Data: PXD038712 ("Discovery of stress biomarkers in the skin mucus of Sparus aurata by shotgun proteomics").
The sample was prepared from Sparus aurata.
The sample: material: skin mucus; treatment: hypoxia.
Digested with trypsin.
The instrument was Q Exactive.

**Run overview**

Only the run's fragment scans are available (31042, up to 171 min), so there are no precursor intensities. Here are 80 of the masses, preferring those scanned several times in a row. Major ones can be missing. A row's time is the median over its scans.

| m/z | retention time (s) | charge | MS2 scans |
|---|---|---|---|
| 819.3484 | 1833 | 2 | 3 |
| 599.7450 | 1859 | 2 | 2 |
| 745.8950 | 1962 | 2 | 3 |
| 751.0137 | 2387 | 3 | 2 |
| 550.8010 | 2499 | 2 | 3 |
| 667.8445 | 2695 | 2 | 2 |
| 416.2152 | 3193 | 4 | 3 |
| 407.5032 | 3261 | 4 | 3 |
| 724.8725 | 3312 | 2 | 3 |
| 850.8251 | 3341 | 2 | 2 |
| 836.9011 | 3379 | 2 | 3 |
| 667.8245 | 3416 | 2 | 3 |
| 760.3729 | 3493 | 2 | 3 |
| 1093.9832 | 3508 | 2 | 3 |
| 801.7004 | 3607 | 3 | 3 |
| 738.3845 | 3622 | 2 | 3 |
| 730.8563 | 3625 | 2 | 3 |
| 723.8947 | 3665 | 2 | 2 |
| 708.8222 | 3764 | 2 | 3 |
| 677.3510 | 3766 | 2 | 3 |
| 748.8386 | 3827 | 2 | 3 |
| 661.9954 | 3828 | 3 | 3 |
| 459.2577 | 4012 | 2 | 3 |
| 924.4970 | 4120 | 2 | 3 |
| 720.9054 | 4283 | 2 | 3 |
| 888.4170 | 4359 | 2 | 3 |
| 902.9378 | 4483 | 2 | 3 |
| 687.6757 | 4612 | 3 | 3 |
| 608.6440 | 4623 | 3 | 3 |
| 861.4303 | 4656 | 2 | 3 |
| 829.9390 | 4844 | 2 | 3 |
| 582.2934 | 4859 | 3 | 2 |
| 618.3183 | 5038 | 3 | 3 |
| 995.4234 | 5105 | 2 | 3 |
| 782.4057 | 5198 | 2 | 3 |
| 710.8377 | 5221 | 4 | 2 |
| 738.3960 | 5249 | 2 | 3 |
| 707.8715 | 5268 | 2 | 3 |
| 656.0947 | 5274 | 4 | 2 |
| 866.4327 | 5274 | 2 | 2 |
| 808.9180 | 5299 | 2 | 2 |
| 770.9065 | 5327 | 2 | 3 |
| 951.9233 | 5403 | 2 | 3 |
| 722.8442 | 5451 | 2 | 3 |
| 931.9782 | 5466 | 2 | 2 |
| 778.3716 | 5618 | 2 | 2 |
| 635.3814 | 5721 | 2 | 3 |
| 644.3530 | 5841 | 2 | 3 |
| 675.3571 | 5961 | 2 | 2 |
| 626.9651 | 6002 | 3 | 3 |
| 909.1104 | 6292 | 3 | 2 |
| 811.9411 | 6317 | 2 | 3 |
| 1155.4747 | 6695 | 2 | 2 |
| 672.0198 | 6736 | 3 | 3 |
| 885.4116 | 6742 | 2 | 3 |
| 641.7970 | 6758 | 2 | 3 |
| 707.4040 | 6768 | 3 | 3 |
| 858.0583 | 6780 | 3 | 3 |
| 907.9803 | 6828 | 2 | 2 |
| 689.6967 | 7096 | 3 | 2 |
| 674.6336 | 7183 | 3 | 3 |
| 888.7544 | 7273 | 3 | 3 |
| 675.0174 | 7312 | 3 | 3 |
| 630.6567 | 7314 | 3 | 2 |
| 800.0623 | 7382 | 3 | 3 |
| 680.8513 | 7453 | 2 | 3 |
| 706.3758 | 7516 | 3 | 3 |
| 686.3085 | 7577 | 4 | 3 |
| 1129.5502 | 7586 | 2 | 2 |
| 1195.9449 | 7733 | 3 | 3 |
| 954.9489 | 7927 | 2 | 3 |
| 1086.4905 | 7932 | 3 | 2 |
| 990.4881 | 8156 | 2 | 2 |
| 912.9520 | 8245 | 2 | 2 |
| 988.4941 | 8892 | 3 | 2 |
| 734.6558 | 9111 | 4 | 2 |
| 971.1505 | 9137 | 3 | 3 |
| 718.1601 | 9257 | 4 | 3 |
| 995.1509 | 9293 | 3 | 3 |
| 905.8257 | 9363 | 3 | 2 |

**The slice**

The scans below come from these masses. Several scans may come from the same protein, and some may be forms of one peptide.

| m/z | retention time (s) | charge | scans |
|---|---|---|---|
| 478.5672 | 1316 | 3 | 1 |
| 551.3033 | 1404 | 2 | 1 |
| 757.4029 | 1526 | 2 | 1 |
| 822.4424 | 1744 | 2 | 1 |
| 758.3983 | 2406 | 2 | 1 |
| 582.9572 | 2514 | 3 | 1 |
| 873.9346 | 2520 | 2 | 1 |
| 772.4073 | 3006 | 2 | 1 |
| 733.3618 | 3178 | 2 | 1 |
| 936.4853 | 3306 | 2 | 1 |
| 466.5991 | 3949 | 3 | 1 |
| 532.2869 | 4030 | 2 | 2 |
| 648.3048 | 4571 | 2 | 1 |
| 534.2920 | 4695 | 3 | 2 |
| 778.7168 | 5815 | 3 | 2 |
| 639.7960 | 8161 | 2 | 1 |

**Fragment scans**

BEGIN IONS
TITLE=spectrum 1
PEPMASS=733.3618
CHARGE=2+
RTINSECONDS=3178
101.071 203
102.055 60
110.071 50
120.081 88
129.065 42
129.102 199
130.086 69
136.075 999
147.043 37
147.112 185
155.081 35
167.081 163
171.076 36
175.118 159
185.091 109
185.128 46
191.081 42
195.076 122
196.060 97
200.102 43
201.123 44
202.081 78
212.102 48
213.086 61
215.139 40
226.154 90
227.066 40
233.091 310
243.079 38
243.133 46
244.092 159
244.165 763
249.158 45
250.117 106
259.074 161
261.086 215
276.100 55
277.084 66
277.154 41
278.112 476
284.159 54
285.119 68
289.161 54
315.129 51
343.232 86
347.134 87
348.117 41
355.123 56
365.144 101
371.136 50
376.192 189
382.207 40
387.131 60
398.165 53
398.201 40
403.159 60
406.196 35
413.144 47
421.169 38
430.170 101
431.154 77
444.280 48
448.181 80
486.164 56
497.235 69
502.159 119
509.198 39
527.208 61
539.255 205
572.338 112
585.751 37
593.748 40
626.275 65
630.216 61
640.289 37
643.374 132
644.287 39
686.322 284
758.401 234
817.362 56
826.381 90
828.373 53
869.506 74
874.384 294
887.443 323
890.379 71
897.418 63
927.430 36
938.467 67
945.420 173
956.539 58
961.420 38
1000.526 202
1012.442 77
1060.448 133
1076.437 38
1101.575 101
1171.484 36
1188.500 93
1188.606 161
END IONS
Likeliest peptide: YNSTLEDAGATVPK 99%
Peak labels: 101.071 int AG-CO, 102.055 E immonium, 129.065 int AG, 129.102 y1-H2O, 130.086 y1-NH3, 136.075 Y immonium, 147.112 y1, 200.102 int AGA, 201.123 int TV, 202.081 int NS, 215.139 int TL, 226.154 y2-H2O, 243.133 int LE, 244.092 int DAG, 244.165 y2, 250.117 a2, 261.086 b2-NH3, 278.112 b2, 315.129 int DAGA, 343.232 y3, 347.134 b3-H2O, 348.117 b3-NH3, 365.144 b3, 444.280 y4, 448.181 b4-H2O, 572.338 y6, 643.374 y7, 758.401 y8, 887.443 y9, 1000.526 y10, 1101.575 y11, 1188.606 y12

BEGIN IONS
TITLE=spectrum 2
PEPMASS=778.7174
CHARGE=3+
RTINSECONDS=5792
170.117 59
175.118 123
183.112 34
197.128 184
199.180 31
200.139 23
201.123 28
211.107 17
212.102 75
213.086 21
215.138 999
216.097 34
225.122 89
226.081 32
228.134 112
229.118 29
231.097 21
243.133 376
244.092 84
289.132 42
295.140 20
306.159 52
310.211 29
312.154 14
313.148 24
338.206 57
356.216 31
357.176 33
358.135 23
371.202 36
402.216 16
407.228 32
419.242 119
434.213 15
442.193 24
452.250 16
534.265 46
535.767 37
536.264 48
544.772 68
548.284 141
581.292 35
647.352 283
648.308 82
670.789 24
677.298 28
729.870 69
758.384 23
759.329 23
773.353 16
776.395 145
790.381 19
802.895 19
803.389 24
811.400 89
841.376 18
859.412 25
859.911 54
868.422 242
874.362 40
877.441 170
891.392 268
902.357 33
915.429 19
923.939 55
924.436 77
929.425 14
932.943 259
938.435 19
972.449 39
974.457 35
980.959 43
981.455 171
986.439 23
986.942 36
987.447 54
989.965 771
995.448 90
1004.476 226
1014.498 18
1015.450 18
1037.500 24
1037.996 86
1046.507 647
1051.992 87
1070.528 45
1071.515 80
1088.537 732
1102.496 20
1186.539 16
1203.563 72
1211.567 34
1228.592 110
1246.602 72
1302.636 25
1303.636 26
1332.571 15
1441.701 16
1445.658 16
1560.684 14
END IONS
Likeliest peptide: EIINENYRVDPNTEVEIMR 99%
Peak labels: 175.118 y1, 200.139 int IN-CO, 201.123 int EV-CO, 211.107 int EV-H2O, 212.102 int PN, 213.086 int DP, 215.138 a2, 216.097 int NT, 225.122 b2-H2O, 226.081 int NE-H2O, 228.134 int IN, 229.118 int EV, 231.097 int TE, 243.133 b2, 244.092 int NE, 289.132 y2-NH3, 295.140 int PNT-H2O, 306.159 y2, 312.154 int VDP, 313.148 int PNT, 338.206 b3-H2O, 356.216 b3, 357.176 int INE, 358.135 int NEN, 371.202 int RVD, 402.216 y3-NH3, 419.242 y3, 434.213 int NYR, 442.193 int PNTE, 452.250 b4-H2O, 534.265 int YRVD, 535.767 y9-H2O++, 536.264 y9-NH3++, 544.772 y9++, 548.284 y4, 581.292 b5-H2O, 647.352 y5, 729.870 y12++, 758.384 y6-H2O, 776.395 y6, 802.895 y13-NH3++, 811.400 y13++, 859.412 y14-H2O++, 859.911 y14-NH3++, 868.422 y14++, 877.441 y7, 923.939 y15-H2O++, 924.436 y15-NH3++, 932.943 y15++, 974.457 y8-NH3, 980.959 y16-H2O++, 981.455 y16-NH3++, 989.965 y16++, 1014.498 b8-H2O, 1037.500 y17-H2O++, 1037.996 y17-NH3++, 1046.507 y17++, 1070.528 y9-H2O, 1071.515 y9-NH3, 1088.537 y9, 1186.539 y10-NH3, 1203.563 y10, 1228.592 b10-H2O, 1246.602 b10, 1302.636 y11, 1303.636 y11 isotope, 1441.701 y12-NH3

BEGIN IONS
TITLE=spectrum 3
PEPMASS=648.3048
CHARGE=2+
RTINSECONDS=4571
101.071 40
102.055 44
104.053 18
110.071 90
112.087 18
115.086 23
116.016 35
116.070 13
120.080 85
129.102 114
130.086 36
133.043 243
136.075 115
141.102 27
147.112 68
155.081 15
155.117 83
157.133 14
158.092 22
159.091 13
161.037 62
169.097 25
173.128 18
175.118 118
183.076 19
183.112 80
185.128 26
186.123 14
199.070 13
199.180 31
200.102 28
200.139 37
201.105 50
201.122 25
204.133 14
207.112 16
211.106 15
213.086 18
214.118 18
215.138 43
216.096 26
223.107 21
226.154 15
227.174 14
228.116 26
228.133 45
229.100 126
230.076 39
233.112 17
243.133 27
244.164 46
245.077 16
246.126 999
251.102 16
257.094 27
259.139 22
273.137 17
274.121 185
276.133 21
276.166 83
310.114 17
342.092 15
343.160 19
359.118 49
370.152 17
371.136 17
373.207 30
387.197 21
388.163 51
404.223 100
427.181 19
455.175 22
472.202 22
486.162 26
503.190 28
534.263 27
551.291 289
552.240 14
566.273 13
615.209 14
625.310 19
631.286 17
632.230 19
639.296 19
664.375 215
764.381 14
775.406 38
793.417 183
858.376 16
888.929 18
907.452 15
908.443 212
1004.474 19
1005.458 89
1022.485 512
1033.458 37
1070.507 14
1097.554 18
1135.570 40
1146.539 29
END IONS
Likeliest peptide: C[+57.0215]LNDEIFQTR 99%
Peak labels: 101.071 Q immonium, 102.055 E immonium, 112.087 R-NH3 immonium, 120.080 F immonium, 133.043 a1, 158.092 y1-NH3, 175.118 y1, 200.139 int LN-CO, 215.138 int EI-CO, 228.133 int LN, 230.076 int ND, 243.133 int EI, 245.077 int DE, 246.126 a2, 259.139 y2-NH3, 274.121 b2, 276.133 int FQ, 276.166 y2, 343.160 int LND, 359.118 int NDE, 370.152 b3-H2O, 371.136 b3-NH3, 387.197 y3-NH3, 388.163 b3, 404.223 y3, 472.202 int LNDE, 486.162 b4-NH3, 503.190 b4, 534.263 y4-NH3, 551.291 y4, 615.209 b5-NH3, 632.230 b5, 639.296 parent-H2O++, 664.375 y5, 775.406 y6-H2O, 793.417 y6, 908.443 y7, 1004.474 y8-H2O, 1005.458 y8-NH3, 1022.485 y8, 1135.570 y9

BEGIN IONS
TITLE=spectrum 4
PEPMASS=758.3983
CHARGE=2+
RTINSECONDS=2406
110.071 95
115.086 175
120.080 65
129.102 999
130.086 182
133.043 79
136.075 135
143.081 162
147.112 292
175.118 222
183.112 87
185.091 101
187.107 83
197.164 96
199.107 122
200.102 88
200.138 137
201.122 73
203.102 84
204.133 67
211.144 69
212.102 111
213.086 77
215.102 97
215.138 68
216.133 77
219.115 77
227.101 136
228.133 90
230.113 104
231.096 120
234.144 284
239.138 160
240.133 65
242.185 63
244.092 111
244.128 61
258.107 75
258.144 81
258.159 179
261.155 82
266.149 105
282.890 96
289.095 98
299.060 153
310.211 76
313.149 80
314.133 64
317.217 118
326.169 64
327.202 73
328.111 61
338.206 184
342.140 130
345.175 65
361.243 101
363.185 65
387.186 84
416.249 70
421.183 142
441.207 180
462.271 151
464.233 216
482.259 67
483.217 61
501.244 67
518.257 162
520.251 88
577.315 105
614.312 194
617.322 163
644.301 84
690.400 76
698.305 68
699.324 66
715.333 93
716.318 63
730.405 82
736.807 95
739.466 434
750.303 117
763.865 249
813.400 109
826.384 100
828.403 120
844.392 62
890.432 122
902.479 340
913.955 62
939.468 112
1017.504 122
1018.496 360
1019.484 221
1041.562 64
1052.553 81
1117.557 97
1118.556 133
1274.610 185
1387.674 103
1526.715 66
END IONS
Likeliest peptide: KIEQDPDLITESK 99%
Peak labels: 129.102 y1-H2O, 130.086 y1-NH3, 147.112 y1, 216.133 y2-H2O, 234.144 y2, 242.185 b2, 326.169 int PDL, 328.111 int DPD, 345.175 y3-H2O, 363.185 y3, 464.233 y4, 482.259 b4-NH3, 577.315 y5, 614.312 b5, 690.400 y6, 826.384 b7, 902.479 y8, 939.468 b8, 1017.504 y9, 1052.553 b9, 1274.610 y11

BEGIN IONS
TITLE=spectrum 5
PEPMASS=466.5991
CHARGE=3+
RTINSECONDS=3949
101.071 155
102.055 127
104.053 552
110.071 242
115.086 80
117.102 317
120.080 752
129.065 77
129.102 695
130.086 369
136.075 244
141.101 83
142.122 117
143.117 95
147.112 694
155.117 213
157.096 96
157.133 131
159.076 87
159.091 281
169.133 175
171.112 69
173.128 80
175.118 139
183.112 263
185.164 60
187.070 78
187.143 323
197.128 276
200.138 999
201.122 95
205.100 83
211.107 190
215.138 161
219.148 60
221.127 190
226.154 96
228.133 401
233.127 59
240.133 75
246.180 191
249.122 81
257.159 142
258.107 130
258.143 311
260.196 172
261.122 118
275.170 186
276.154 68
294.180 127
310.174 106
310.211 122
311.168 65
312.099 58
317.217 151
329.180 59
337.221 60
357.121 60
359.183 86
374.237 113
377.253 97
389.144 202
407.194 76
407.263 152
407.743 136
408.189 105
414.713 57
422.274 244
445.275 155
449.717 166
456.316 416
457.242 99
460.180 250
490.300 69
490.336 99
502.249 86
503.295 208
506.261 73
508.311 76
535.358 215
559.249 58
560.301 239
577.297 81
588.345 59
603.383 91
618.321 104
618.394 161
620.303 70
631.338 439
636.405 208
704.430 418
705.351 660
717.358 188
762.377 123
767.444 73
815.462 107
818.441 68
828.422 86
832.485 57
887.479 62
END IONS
Likeliest peptide: KPPVLTMADAVQK 99%
Peak labels: 101.071 Q immonium, 104.053 M immonium, 129.102 y1-H2O, 130.086 y1-NH3, 147.112 y1, 226.154 b2, 257.159 y2-H2O, 258.107 int ADA, 258.143 y2-NH3, 275.170 y2, 294.180 int PPV, 310.211 int PVL, 374.237 y3, 389.144 int MADA, 407.263 int PPVL, 422.274 b4, 445.275 y4, 508.311 int PPVLT, 535.358 b5, 560.301 y5, 618.394 b6-H2O, 631.338 y6, 636.405 b6, 762.377 y7, 767.444 b7

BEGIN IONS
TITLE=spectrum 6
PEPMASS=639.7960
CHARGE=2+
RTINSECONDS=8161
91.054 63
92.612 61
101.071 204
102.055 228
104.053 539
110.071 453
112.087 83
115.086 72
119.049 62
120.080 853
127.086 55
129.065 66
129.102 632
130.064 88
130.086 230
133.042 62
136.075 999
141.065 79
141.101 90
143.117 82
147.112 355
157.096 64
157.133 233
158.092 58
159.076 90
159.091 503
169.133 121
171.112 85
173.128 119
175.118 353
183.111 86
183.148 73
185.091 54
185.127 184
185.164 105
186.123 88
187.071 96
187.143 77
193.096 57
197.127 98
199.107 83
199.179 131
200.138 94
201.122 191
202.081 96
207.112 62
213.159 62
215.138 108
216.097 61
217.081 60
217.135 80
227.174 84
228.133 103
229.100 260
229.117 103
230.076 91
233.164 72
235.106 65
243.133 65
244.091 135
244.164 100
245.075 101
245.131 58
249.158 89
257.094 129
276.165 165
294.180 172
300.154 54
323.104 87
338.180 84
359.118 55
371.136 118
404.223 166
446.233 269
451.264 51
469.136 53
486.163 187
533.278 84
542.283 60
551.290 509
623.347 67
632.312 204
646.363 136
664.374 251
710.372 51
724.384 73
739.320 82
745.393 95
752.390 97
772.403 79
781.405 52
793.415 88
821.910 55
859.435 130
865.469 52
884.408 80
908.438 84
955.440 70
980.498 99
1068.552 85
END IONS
Relative to scan 3, the neutral mass is about 17.02 Da lighter. Shared peaks include that scan's y1, y2, y3, y4, y5, y6 and y7. Shifted by that mass: scan 3's b3 to 371.136, b4 to 486.163.
Likeliest peptide: C[+39.9949]LNDEIFQTR 75%; alternatively anything else 25%
Peak labels: 101.071 Q immonium, 102.055 E immonium, 112.087 R-NH3 immonium, 120.080 F immonium, 158.092 y1-NH3, 175.118 y1, 229.100 a2, 257.094 b2, 276.165 y2, 359.118 int NDE, 371.136 b3, 404.223 y3, 469.136 b4-NH3, 486.163 b4, 533.278 y4-H2O, 551.290 y4, 646.363 y5-H2O, 664.374 y5, 793.415 y6, 908.438 y7

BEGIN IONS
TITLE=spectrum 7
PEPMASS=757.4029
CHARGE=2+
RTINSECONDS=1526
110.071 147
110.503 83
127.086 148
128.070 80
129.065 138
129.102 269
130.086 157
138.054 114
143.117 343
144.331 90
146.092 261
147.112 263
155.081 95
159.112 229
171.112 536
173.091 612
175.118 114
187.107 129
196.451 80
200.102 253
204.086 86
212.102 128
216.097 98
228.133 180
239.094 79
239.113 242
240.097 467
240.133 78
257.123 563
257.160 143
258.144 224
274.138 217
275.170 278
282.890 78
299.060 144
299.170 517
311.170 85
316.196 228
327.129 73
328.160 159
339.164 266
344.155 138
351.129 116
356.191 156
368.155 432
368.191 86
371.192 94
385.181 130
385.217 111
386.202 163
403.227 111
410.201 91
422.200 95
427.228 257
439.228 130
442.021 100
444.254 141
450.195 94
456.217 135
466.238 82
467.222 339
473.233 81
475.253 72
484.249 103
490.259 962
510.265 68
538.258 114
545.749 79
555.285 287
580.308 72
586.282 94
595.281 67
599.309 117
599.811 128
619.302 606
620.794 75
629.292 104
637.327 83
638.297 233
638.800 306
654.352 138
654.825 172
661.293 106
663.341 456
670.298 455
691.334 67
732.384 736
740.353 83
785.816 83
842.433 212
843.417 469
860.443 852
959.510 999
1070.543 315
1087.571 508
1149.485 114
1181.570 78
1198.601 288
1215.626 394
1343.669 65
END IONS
Likeliest peptide: VAQQQVQLESQQK 99%
Peak labels: 129.102 y1-H2O, 130.086 y1-NH3, 143.117 a2, 147.112 y1, 171.112 b2, 200.102 int AQ, 216.097 int SQ, 228.133 int QV, 257.123 int QQ, 257.160 y2-H2O, 258.144 y2-NH3, 275.170 y2, 299.170 b3, 328.160 int AQQ, 344.155 int SQQ, 356.191 int QQV, 371.192 int QLE, 385.181 int QQQ, 385.217 y3-H2O, 386.202 y3-NH3, 403.227 y3, 410.201 b4-NH3, 427.228 b4, 456.217 int AQQQ, 473.233 y4-NH3, 484.249 int QQQV, 490.259 y4, 538.258 b5-NH3, 555.285 b5, 599.309 y10-H2O++, 599.811 y10-H2O++ isotope, 619.302 y5, 637.327 b6-NH3, 654.352 b6, 663.341 y11-H2O++, 732.384 y6, 842.433 y7-H2O, 843.417 y7-NH3, 860.443 y7, 959.510 y8, 1070.543 y9-NH3, 1087.571 y9, 1198.601 y10-NH3, 1215.626 y10

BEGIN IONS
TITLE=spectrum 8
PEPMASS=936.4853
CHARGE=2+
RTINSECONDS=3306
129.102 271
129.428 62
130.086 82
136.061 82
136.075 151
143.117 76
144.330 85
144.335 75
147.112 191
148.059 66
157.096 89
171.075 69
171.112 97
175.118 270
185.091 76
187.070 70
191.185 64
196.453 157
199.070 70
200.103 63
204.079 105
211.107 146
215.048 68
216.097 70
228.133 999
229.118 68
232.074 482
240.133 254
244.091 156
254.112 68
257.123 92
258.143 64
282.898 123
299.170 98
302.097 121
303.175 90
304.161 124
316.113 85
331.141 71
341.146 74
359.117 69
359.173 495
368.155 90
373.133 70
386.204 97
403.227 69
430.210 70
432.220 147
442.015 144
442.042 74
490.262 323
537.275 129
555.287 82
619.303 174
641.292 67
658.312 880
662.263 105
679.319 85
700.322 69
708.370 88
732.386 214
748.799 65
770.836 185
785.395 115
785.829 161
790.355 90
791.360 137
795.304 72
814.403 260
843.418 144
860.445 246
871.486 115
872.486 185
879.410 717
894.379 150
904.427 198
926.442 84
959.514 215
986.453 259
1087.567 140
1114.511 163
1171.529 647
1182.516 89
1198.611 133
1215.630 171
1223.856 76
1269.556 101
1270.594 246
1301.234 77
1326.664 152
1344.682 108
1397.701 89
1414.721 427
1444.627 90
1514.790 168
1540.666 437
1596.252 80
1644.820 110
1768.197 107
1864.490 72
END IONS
Compared with scan 7, this peptide measures about 358.16 Da heavier. The peaks in common include that scan's y3, y4, y5, y6, y7, y8, y9 and y10. Moved by the same mass: scan 7's b4 to 785.395 (b7 here).
Likeliest peptide: VQMVAQQQVQLESQQK 99%
Peak labels: 129.102 y1-H2O, 130.086 y1-NH3, 147.112 y1, 211.107 b2-NH3, 228.133 b2, 258.143 y2-NH3, 299.170 int VAQ, 359.173 b3, 386.204 y3-NH3, 403.227 y3, 430.210 int QMVA, 490.262 y4, 619.303 y5, 732.386 y6, 785.395 b7, 814.403 y14-NH3++, 843.418 y7-NH3, 860.445 y7, 959.514 y8, 1087.567 y9, 1198.611 y10-NH3, 1215.630 y10, 1326.664 y11-NH3, 1397.701 y12-NH3, 1414.721 y12, 1644.820 y14

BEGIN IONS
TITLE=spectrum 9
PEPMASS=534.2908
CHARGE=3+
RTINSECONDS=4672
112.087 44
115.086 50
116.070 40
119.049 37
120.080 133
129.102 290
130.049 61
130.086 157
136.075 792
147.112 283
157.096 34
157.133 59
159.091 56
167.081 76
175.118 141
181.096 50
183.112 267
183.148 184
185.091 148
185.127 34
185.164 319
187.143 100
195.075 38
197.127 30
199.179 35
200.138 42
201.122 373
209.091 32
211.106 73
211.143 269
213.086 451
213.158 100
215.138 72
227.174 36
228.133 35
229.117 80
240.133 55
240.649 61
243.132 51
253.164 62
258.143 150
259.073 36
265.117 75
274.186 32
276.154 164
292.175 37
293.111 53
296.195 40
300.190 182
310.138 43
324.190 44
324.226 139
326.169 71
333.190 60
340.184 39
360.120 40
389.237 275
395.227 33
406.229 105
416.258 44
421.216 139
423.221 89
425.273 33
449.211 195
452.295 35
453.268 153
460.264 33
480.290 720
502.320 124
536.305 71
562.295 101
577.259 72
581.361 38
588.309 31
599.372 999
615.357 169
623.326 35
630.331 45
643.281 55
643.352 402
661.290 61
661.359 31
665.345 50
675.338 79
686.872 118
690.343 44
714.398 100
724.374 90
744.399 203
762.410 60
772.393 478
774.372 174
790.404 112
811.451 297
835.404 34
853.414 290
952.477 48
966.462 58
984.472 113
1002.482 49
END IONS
Likeliest peptide: EVIRYEPDPLLEK 99%
Peak labels: 112.087 R-NH3 immonium, 129.102 y1-H2O, 130.086 y1-NH3, 136.075 Y immonium, 147.112 y1, 183.148 int PL-CO, 185.091 int PD-CO, 185.164 int VI-CO, 199.179 int LL-CO, 201.122 a2, 211.106 b2-H2O, 211.143 int PL, 213.086 int PD, 213.158 int VI, 215.138 int LE-CO, 227.174 int LL, 229.117 b2, 240.649 b4-H2O++, 243.132 int LE, 258.143 y2-H2O, 265.117 int YE-CO, 276.154 y2, 293.111 int YE, 300.190 y5++, 310.138 int PDP, 324.190 b3-H2O, 324.226 int PLL, 326.169 int DPL, 389.237 y3, 406.229 y7++, 423.221 int PDPL, 449.211 int RYE, 453.268 int PLLE, 480.290 b4-H2O, 502.320 y4, 536.305 int PDPLL, 562.295 int IRYE, 581.361 y5-H2O, 599.372 y5, 630.331 y10++, 643.352 b5-H2O, 661.359 b5, 665.345 int PDPLLE, 686.872 y11++, 714.398 y6, 762.410 a6, 772.393 b6-H2O, 790.404 b6, 811.451 y7, 984.472 b8-H2O, 1002.482 b8

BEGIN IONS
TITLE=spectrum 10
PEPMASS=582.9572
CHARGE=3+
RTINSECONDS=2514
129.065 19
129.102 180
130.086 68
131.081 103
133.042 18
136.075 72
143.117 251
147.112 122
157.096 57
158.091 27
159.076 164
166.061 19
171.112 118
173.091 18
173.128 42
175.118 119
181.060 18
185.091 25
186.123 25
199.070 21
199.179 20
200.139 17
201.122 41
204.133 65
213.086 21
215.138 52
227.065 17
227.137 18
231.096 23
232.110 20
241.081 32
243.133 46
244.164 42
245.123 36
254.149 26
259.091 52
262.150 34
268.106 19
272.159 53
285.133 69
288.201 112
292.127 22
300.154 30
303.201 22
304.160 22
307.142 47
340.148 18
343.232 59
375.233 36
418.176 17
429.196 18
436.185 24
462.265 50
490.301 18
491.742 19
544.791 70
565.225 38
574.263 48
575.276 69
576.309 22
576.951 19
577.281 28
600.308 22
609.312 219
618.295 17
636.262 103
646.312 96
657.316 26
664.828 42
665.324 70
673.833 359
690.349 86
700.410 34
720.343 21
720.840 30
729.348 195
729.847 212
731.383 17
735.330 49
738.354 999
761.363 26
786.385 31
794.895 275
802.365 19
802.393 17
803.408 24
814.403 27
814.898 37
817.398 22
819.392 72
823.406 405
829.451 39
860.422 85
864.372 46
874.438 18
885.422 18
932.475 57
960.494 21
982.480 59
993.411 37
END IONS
Likeliest peptide: TGIEEERIENNSLSR 99%
Peak labels: 131.081 a2, 143.117 int GI-CO, 158.091 y1-NH3, 159.076 b2, 171.112 int GI, 173.128 int SL-CO, 175.118 y1, 201.122 int SL, 215.138 int IE-CO, 231.096 int EE-CO, 241.081 int EE-H2O, 243.133 int IE, 244.164 a3, 245.123 y2-NH3, 254.149 b3-H2O, 259.091 int EE, 262.150 y2, 272.159 b3, 300.154 int GIE, 375.233 y3, 429.196 int GIEE, 462.265 y4, 544.791 y9++, 576.309 y5, 576.951 parent-H2O+++, 577.281 parent-NH3+++, 600.308 y10-H2O++, 609.312 y10++, 664.828 y11-H2O++, 665.324 y11-NH3++, 673.833 y11++, 690.349 y6, 729.348 y12-H2O++, 729.847 y12-NH3++, 738.354 y12++, 786.385 y13-NH3++, 794.895 y13++, 802.365 y7-NH3, 814.403 y14-H2O++, 814.898 y14-NH3++, 819.392 y7, 823.406 y14++, 932.475 y8

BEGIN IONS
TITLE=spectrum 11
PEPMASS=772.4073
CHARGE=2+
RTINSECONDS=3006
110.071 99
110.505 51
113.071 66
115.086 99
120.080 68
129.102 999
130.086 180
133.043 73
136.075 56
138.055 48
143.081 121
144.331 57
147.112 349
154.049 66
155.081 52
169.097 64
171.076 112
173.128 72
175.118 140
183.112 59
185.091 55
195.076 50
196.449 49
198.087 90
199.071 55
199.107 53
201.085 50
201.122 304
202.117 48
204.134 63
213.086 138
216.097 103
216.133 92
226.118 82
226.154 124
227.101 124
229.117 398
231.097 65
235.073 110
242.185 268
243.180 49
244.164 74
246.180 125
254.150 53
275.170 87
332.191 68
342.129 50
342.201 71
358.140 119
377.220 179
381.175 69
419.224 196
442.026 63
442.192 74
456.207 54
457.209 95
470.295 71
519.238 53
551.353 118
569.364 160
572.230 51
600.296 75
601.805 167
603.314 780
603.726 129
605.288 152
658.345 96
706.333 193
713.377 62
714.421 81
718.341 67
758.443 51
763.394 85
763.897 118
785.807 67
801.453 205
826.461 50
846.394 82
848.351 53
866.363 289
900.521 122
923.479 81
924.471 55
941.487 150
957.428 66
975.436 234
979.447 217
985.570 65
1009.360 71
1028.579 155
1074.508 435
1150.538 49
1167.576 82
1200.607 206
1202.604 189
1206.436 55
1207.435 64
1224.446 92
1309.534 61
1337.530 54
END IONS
Likeliest peptide: EVLKVEQDPEMVK 99%
Peak labels: 129.102 y1-H2O, 130.086 y1-NH3, 147.112 y1, 201.122 a2, 229.117 b2, 246.180 y2, 342.129 int DPE, 342.201 b3, 358.140 int PEM, 377.220 y3, 457.209 int PEMV, 470.295 b4, 551.353 b5-H2O, 569.364 b5, 601.805 y10++, 603.314 y5, 658.345 y11++, 718.341 y6, 763.394 parent-H2O++, 763.897 parent-H2O++ isotope, 826.461 b7, 846.394 y7, 923.479 b8-H2O, 924.471 b8-NH3, 941.487 b8, 957.428 y8-H2O, 975.436 y8, 1074.508 y9, 1167.576 b10, 1202.604 y10

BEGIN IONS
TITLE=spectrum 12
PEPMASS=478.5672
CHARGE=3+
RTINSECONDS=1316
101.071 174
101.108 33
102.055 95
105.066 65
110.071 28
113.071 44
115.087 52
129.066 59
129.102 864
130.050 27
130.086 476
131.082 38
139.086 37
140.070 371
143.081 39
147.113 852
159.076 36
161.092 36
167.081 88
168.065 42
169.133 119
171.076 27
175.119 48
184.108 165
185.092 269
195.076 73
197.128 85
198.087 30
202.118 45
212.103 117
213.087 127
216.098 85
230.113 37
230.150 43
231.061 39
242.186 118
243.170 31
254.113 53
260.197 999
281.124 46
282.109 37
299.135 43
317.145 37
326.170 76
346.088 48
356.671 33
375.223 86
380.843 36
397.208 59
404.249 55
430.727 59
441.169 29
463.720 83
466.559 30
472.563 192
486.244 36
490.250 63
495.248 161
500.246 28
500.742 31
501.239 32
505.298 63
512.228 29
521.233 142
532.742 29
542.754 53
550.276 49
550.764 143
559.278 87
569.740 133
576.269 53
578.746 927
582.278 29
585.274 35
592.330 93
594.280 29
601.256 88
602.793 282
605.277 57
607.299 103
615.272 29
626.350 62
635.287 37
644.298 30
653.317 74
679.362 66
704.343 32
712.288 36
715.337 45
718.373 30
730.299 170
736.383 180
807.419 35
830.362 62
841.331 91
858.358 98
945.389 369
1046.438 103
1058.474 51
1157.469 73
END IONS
Likeliest peptide: QTSQERVDDDLK 99%
Peak labels: 101.071 a1, 101.108 K immonium, 102.055 E immonium, 129.102 y1-H2O, 130.086 y1-NH3, 147.113 y1, 198.087 int SQ-H2O, 202.118 a2, 212.103 b2-H2O, 213.087 b2-NH3, 216.098 int SQ, 230.113 b2, 231.061 int DD, 242.186 y2-H2O, 243.170 y2-NH3, 260.197 y2, 299.135 b3-H2O, 317.145 b3, 346.088 int DDD, 356.671 b6-H2O++, 375.223 y3, 430.727 y7++, 463.720 b8-H2O++, 472.563 parent-H2O+++, 486.244 y8-H2O++, 490.250 y4, 495.248 y8++, 500.246 int ERVD, 501.239 int SQER, 521.233 b9-H2O++, 550.276 y9-H2O++, 550.764 y9-NH3++, 559.278 y9++, 578.746 b10-H2O++, 594.280 y10-NH3++, 602.793 y10++, 605.277 y5, 635.287 b11-H2O++, 644.298 b11++, 653.317 y11++, 704.343 y6, 1157.469 b10-NH3
Looks chimeric with: TKPVEAAGSSTGSIK, charge 3, m/z 478.26; its peaks: 230.150 b2, 404.249 y4, 505.298 y5, 592.330 y6, 626.350 b6, 679.362 y7, 736.383 y8, 807.419 y9

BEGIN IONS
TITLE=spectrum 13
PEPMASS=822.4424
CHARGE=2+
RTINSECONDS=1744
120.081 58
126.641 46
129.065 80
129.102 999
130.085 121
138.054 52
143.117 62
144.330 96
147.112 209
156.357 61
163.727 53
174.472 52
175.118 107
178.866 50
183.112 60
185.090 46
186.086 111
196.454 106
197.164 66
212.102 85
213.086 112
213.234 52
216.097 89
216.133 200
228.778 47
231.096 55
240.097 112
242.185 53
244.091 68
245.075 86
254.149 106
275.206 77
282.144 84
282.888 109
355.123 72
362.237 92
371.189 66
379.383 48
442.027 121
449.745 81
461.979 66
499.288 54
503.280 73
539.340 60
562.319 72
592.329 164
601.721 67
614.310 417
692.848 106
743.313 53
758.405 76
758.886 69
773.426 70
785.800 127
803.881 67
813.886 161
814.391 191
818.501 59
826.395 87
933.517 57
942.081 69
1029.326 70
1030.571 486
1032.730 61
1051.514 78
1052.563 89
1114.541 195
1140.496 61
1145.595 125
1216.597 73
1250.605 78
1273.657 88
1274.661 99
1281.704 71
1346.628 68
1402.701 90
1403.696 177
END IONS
Compared with scan 4, this peptide measures about 128.09 Da heavier. Recurring here: that scan's b2, b5, b7, b9 and y1. Moved by the same mass: that scan's y2 to 362.237 (y3 here), y4 to 592.329 (y5 here), y6 to 818.501 (y7 here), y8 to 1030.571 (y9 here), y9 to 1145.595 (y10 here).
Likeliest peptide: KIEQDPDLITESKK 99%
Peak labels: 129.102 y1-H2O, 130.085 y1-NH3, 147.112 y1, 242.185 b2, 275.206 y2, 362.237 y3, 371.189 int IEQ, 499.288 b4, 592.329 y5, 614.310 b5, 692.848 y12-H2O++, 758.405 y13++, 818.501 y7, 826.395 b7, 933.517 y8, 1030.571 y9, 1052.563 b9, 1145.595 y10, 1273.657 y11, 1274.661 y11 isotope, 1402.701 y12

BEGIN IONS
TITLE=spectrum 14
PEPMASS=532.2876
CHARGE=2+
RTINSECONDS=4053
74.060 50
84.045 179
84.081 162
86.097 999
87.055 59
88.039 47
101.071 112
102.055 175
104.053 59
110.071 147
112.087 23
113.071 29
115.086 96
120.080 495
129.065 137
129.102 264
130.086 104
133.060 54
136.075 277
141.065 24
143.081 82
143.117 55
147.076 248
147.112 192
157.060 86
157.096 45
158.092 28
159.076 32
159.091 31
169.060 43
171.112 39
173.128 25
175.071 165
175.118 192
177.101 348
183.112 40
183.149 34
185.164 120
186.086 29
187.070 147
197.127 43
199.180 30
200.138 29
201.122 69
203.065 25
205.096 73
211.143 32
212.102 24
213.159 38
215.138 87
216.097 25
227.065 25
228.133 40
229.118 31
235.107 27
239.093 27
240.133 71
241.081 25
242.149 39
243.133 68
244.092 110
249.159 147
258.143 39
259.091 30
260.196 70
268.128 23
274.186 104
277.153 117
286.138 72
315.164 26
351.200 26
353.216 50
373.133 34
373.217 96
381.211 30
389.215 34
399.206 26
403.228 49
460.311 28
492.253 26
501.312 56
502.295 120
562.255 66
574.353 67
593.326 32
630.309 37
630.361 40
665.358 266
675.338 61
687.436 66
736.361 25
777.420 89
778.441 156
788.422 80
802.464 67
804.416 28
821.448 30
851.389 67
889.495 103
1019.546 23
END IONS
Likeliest peptide: SSSDLNSLLK 99%
Peak labels: 84.081 K-NH3 immonium, 86.097 L/I immonium, 87.055 N immonium, 88.039 D immonium, 129.102 y1-H2O, 130.086 y1-NH3, 147.076 a2, 147.112 y1, 157.060 b2-H2O, 175.071 b2, 244.092 b3-H2O, 260.196 y2, 315.164 int LNS, 460.311 y4, 574.353 y5, 687.436 y6, 802.464 y7, 889.495 y8

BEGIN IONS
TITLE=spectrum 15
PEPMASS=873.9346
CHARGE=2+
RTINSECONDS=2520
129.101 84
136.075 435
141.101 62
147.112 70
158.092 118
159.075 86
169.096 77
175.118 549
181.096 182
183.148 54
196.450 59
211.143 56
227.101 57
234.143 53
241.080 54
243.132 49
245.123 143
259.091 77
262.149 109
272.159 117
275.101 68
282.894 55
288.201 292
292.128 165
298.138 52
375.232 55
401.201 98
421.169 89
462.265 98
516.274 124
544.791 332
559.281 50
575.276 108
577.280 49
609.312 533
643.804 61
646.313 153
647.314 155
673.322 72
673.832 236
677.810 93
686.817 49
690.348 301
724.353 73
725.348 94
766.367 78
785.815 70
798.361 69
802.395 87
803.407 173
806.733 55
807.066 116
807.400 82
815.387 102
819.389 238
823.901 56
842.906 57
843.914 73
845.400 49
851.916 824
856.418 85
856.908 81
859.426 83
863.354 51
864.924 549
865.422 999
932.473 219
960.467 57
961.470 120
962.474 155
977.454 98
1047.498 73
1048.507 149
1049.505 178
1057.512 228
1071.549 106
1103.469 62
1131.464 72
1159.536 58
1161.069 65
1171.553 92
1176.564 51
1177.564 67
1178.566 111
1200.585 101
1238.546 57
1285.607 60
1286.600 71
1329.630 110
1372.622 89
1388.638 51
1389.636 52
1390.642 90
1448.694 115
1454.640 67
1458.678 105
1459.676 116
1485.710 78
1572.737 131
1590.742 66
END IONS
The same neutral mass as scan 10, in a different charge state and at about the same time. Shared peaks include scan 10's y3, y4, y6, y7, y8, y9++, y10++ and y11++.
Likeliest peptide: TGIEEERIENNSLSR 99%
Peak labels: 158.092 y1-NH3, 159.075 b2, 175.118 y1, 241.080 int EE-H2O, 243.132 int IE, 245.123 y2-NH3, 259.091 int EE, 262.149 y2, 272.159 b3, 375.232 y3, 401.201 b4, 462.265 y4, 544.791 y9++, 559.281 y5-NH3, 577.280 b10-H2O++, 609.312 y10++, 673.322 y6-NH3, 673.832 y11++, 677.810 b12-H2O++, 686.817 b12++, 690.348 y6, 798.361 b7-NH3, 815.387 b7, 819.389 y7, 864.924 parent-H2O++, 865.422 parent-NH3++, 932.473 y8, 1057.512 b9, 1071.549 y9-NH3, 1171.553 b10, 1200.585 y10-NH3, 1329.630 y11-NH3, 1372.622 b12, 1458.678 y12-NH3, 1459.676 y12-NH3 isotope, 1485.710 b13, 1572.737 b14

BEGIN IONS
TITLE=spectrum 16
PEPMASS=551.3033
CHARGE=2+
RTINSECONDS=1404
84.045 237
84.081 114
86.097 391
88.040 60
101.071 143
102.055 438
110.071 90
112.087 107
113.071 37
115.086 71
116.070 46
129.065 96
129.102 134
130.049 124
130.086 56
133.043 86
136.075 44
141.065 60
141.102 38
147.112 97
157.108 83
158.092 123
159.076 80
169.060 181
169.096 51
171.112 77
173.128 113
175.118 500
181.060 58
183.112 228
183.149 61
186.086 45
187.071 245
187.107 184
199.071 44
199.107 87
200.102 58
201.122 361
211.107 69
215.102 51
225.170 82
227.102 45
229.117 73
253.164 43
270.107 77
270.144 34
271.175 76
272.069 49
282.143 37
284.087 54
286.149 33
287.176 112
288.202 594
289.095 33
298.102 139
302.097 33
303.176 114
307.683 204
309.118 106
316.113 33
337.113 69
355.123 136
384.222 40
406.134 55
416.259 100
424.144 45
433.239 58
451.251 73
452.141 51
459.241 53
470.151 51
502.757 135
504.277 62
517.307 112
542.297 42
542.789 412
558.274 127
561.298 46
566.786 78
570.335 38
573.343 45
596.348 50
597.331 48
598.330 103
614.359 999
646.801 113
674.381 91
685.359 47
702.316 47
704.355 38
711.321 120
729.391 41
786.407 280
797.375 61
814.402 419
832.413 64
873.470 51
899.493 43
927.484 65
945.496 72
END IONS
Likeliest peptide: RIQAESELR 98%
Peak labels: 84.045 E-H2O immonium, 86.097 L/I immonium, 101.071 Q immonium, 102.055 E immonium, 112.087 R-NH3 immonium, 157.108 y1-H2O, 158.092 y1-NH3, 175.118 y1, 253.164 b2-NH3, 271.175 y2-NH3, 288.202 y2, 504.277 y4, 542.297 parent-H2O++, 542.789 parent-NH3++, 570.335 a5, 598.330 b5, 685.359 b6, 704.355 y6, 786.407 a7, 797.375 b7-NH3, 814.402 b7, 832.413 y7, 899.493 a8, 927.484 b8, 945.496 y8

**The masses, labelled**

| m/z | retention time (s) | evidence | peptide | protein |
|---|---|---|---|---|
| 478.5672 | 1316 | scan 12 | QTSQERVDDDLK | evpla |
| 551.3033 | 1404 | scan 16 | RIQAESELR | evpla |
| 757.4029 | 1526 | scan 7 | VAQQQVQLESQQK | evpla |
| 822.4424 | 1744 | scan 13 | KIEQDPDLITESKK | evpla |
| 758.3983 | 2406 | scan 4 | KIEQDPDLITESK | evpla |
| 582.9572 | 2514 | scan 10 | TGIEEERIENNSLSR | evpla |
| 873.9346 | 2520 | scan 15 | TGIEEERIENNSLSR | evpla |
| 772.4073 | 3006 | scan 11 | EVLKVEQDPEMVK | evpla |
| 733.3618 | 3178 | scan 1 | YNSTLEDAGATVPK | evpla |
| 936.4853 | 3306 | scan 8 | VQMVAQQQVQLESQQK | evpla |
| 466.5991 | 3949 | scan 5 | KPPVLTMADAVQK | evpla |
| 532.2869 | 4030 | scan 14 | SSSDLNSLLK | evpla |
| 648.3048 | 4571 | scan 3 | C[+57.0215]LNDEIFQTR | evpla |
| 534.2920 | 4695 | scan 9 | EVIRYEPDPLLEK | evpla |
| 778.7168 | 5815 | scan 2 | EIINENYRVDPNTEVEIMR | evpla |
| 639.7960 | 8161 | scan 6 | C[+39.9949]LNDEIFQTR (uncertain) | evpla, if the peptide is right |

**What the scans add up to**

- Scans 1, 2, 3, 4, 5, 7, 8, 9, 10, 11, 12, 13, 14, 15 and 16: 14 peptides of Envoplakin a (evpla, A0A671YGU6). These scans cover residues 763-774, 804-830, 867-892, 1051-1063, 1081-1090, 1114-1127, 1130-1144, 1167-1185, 1289-1301 and 1405-1413 of its 1991 residues. Scan 6 may belong here too.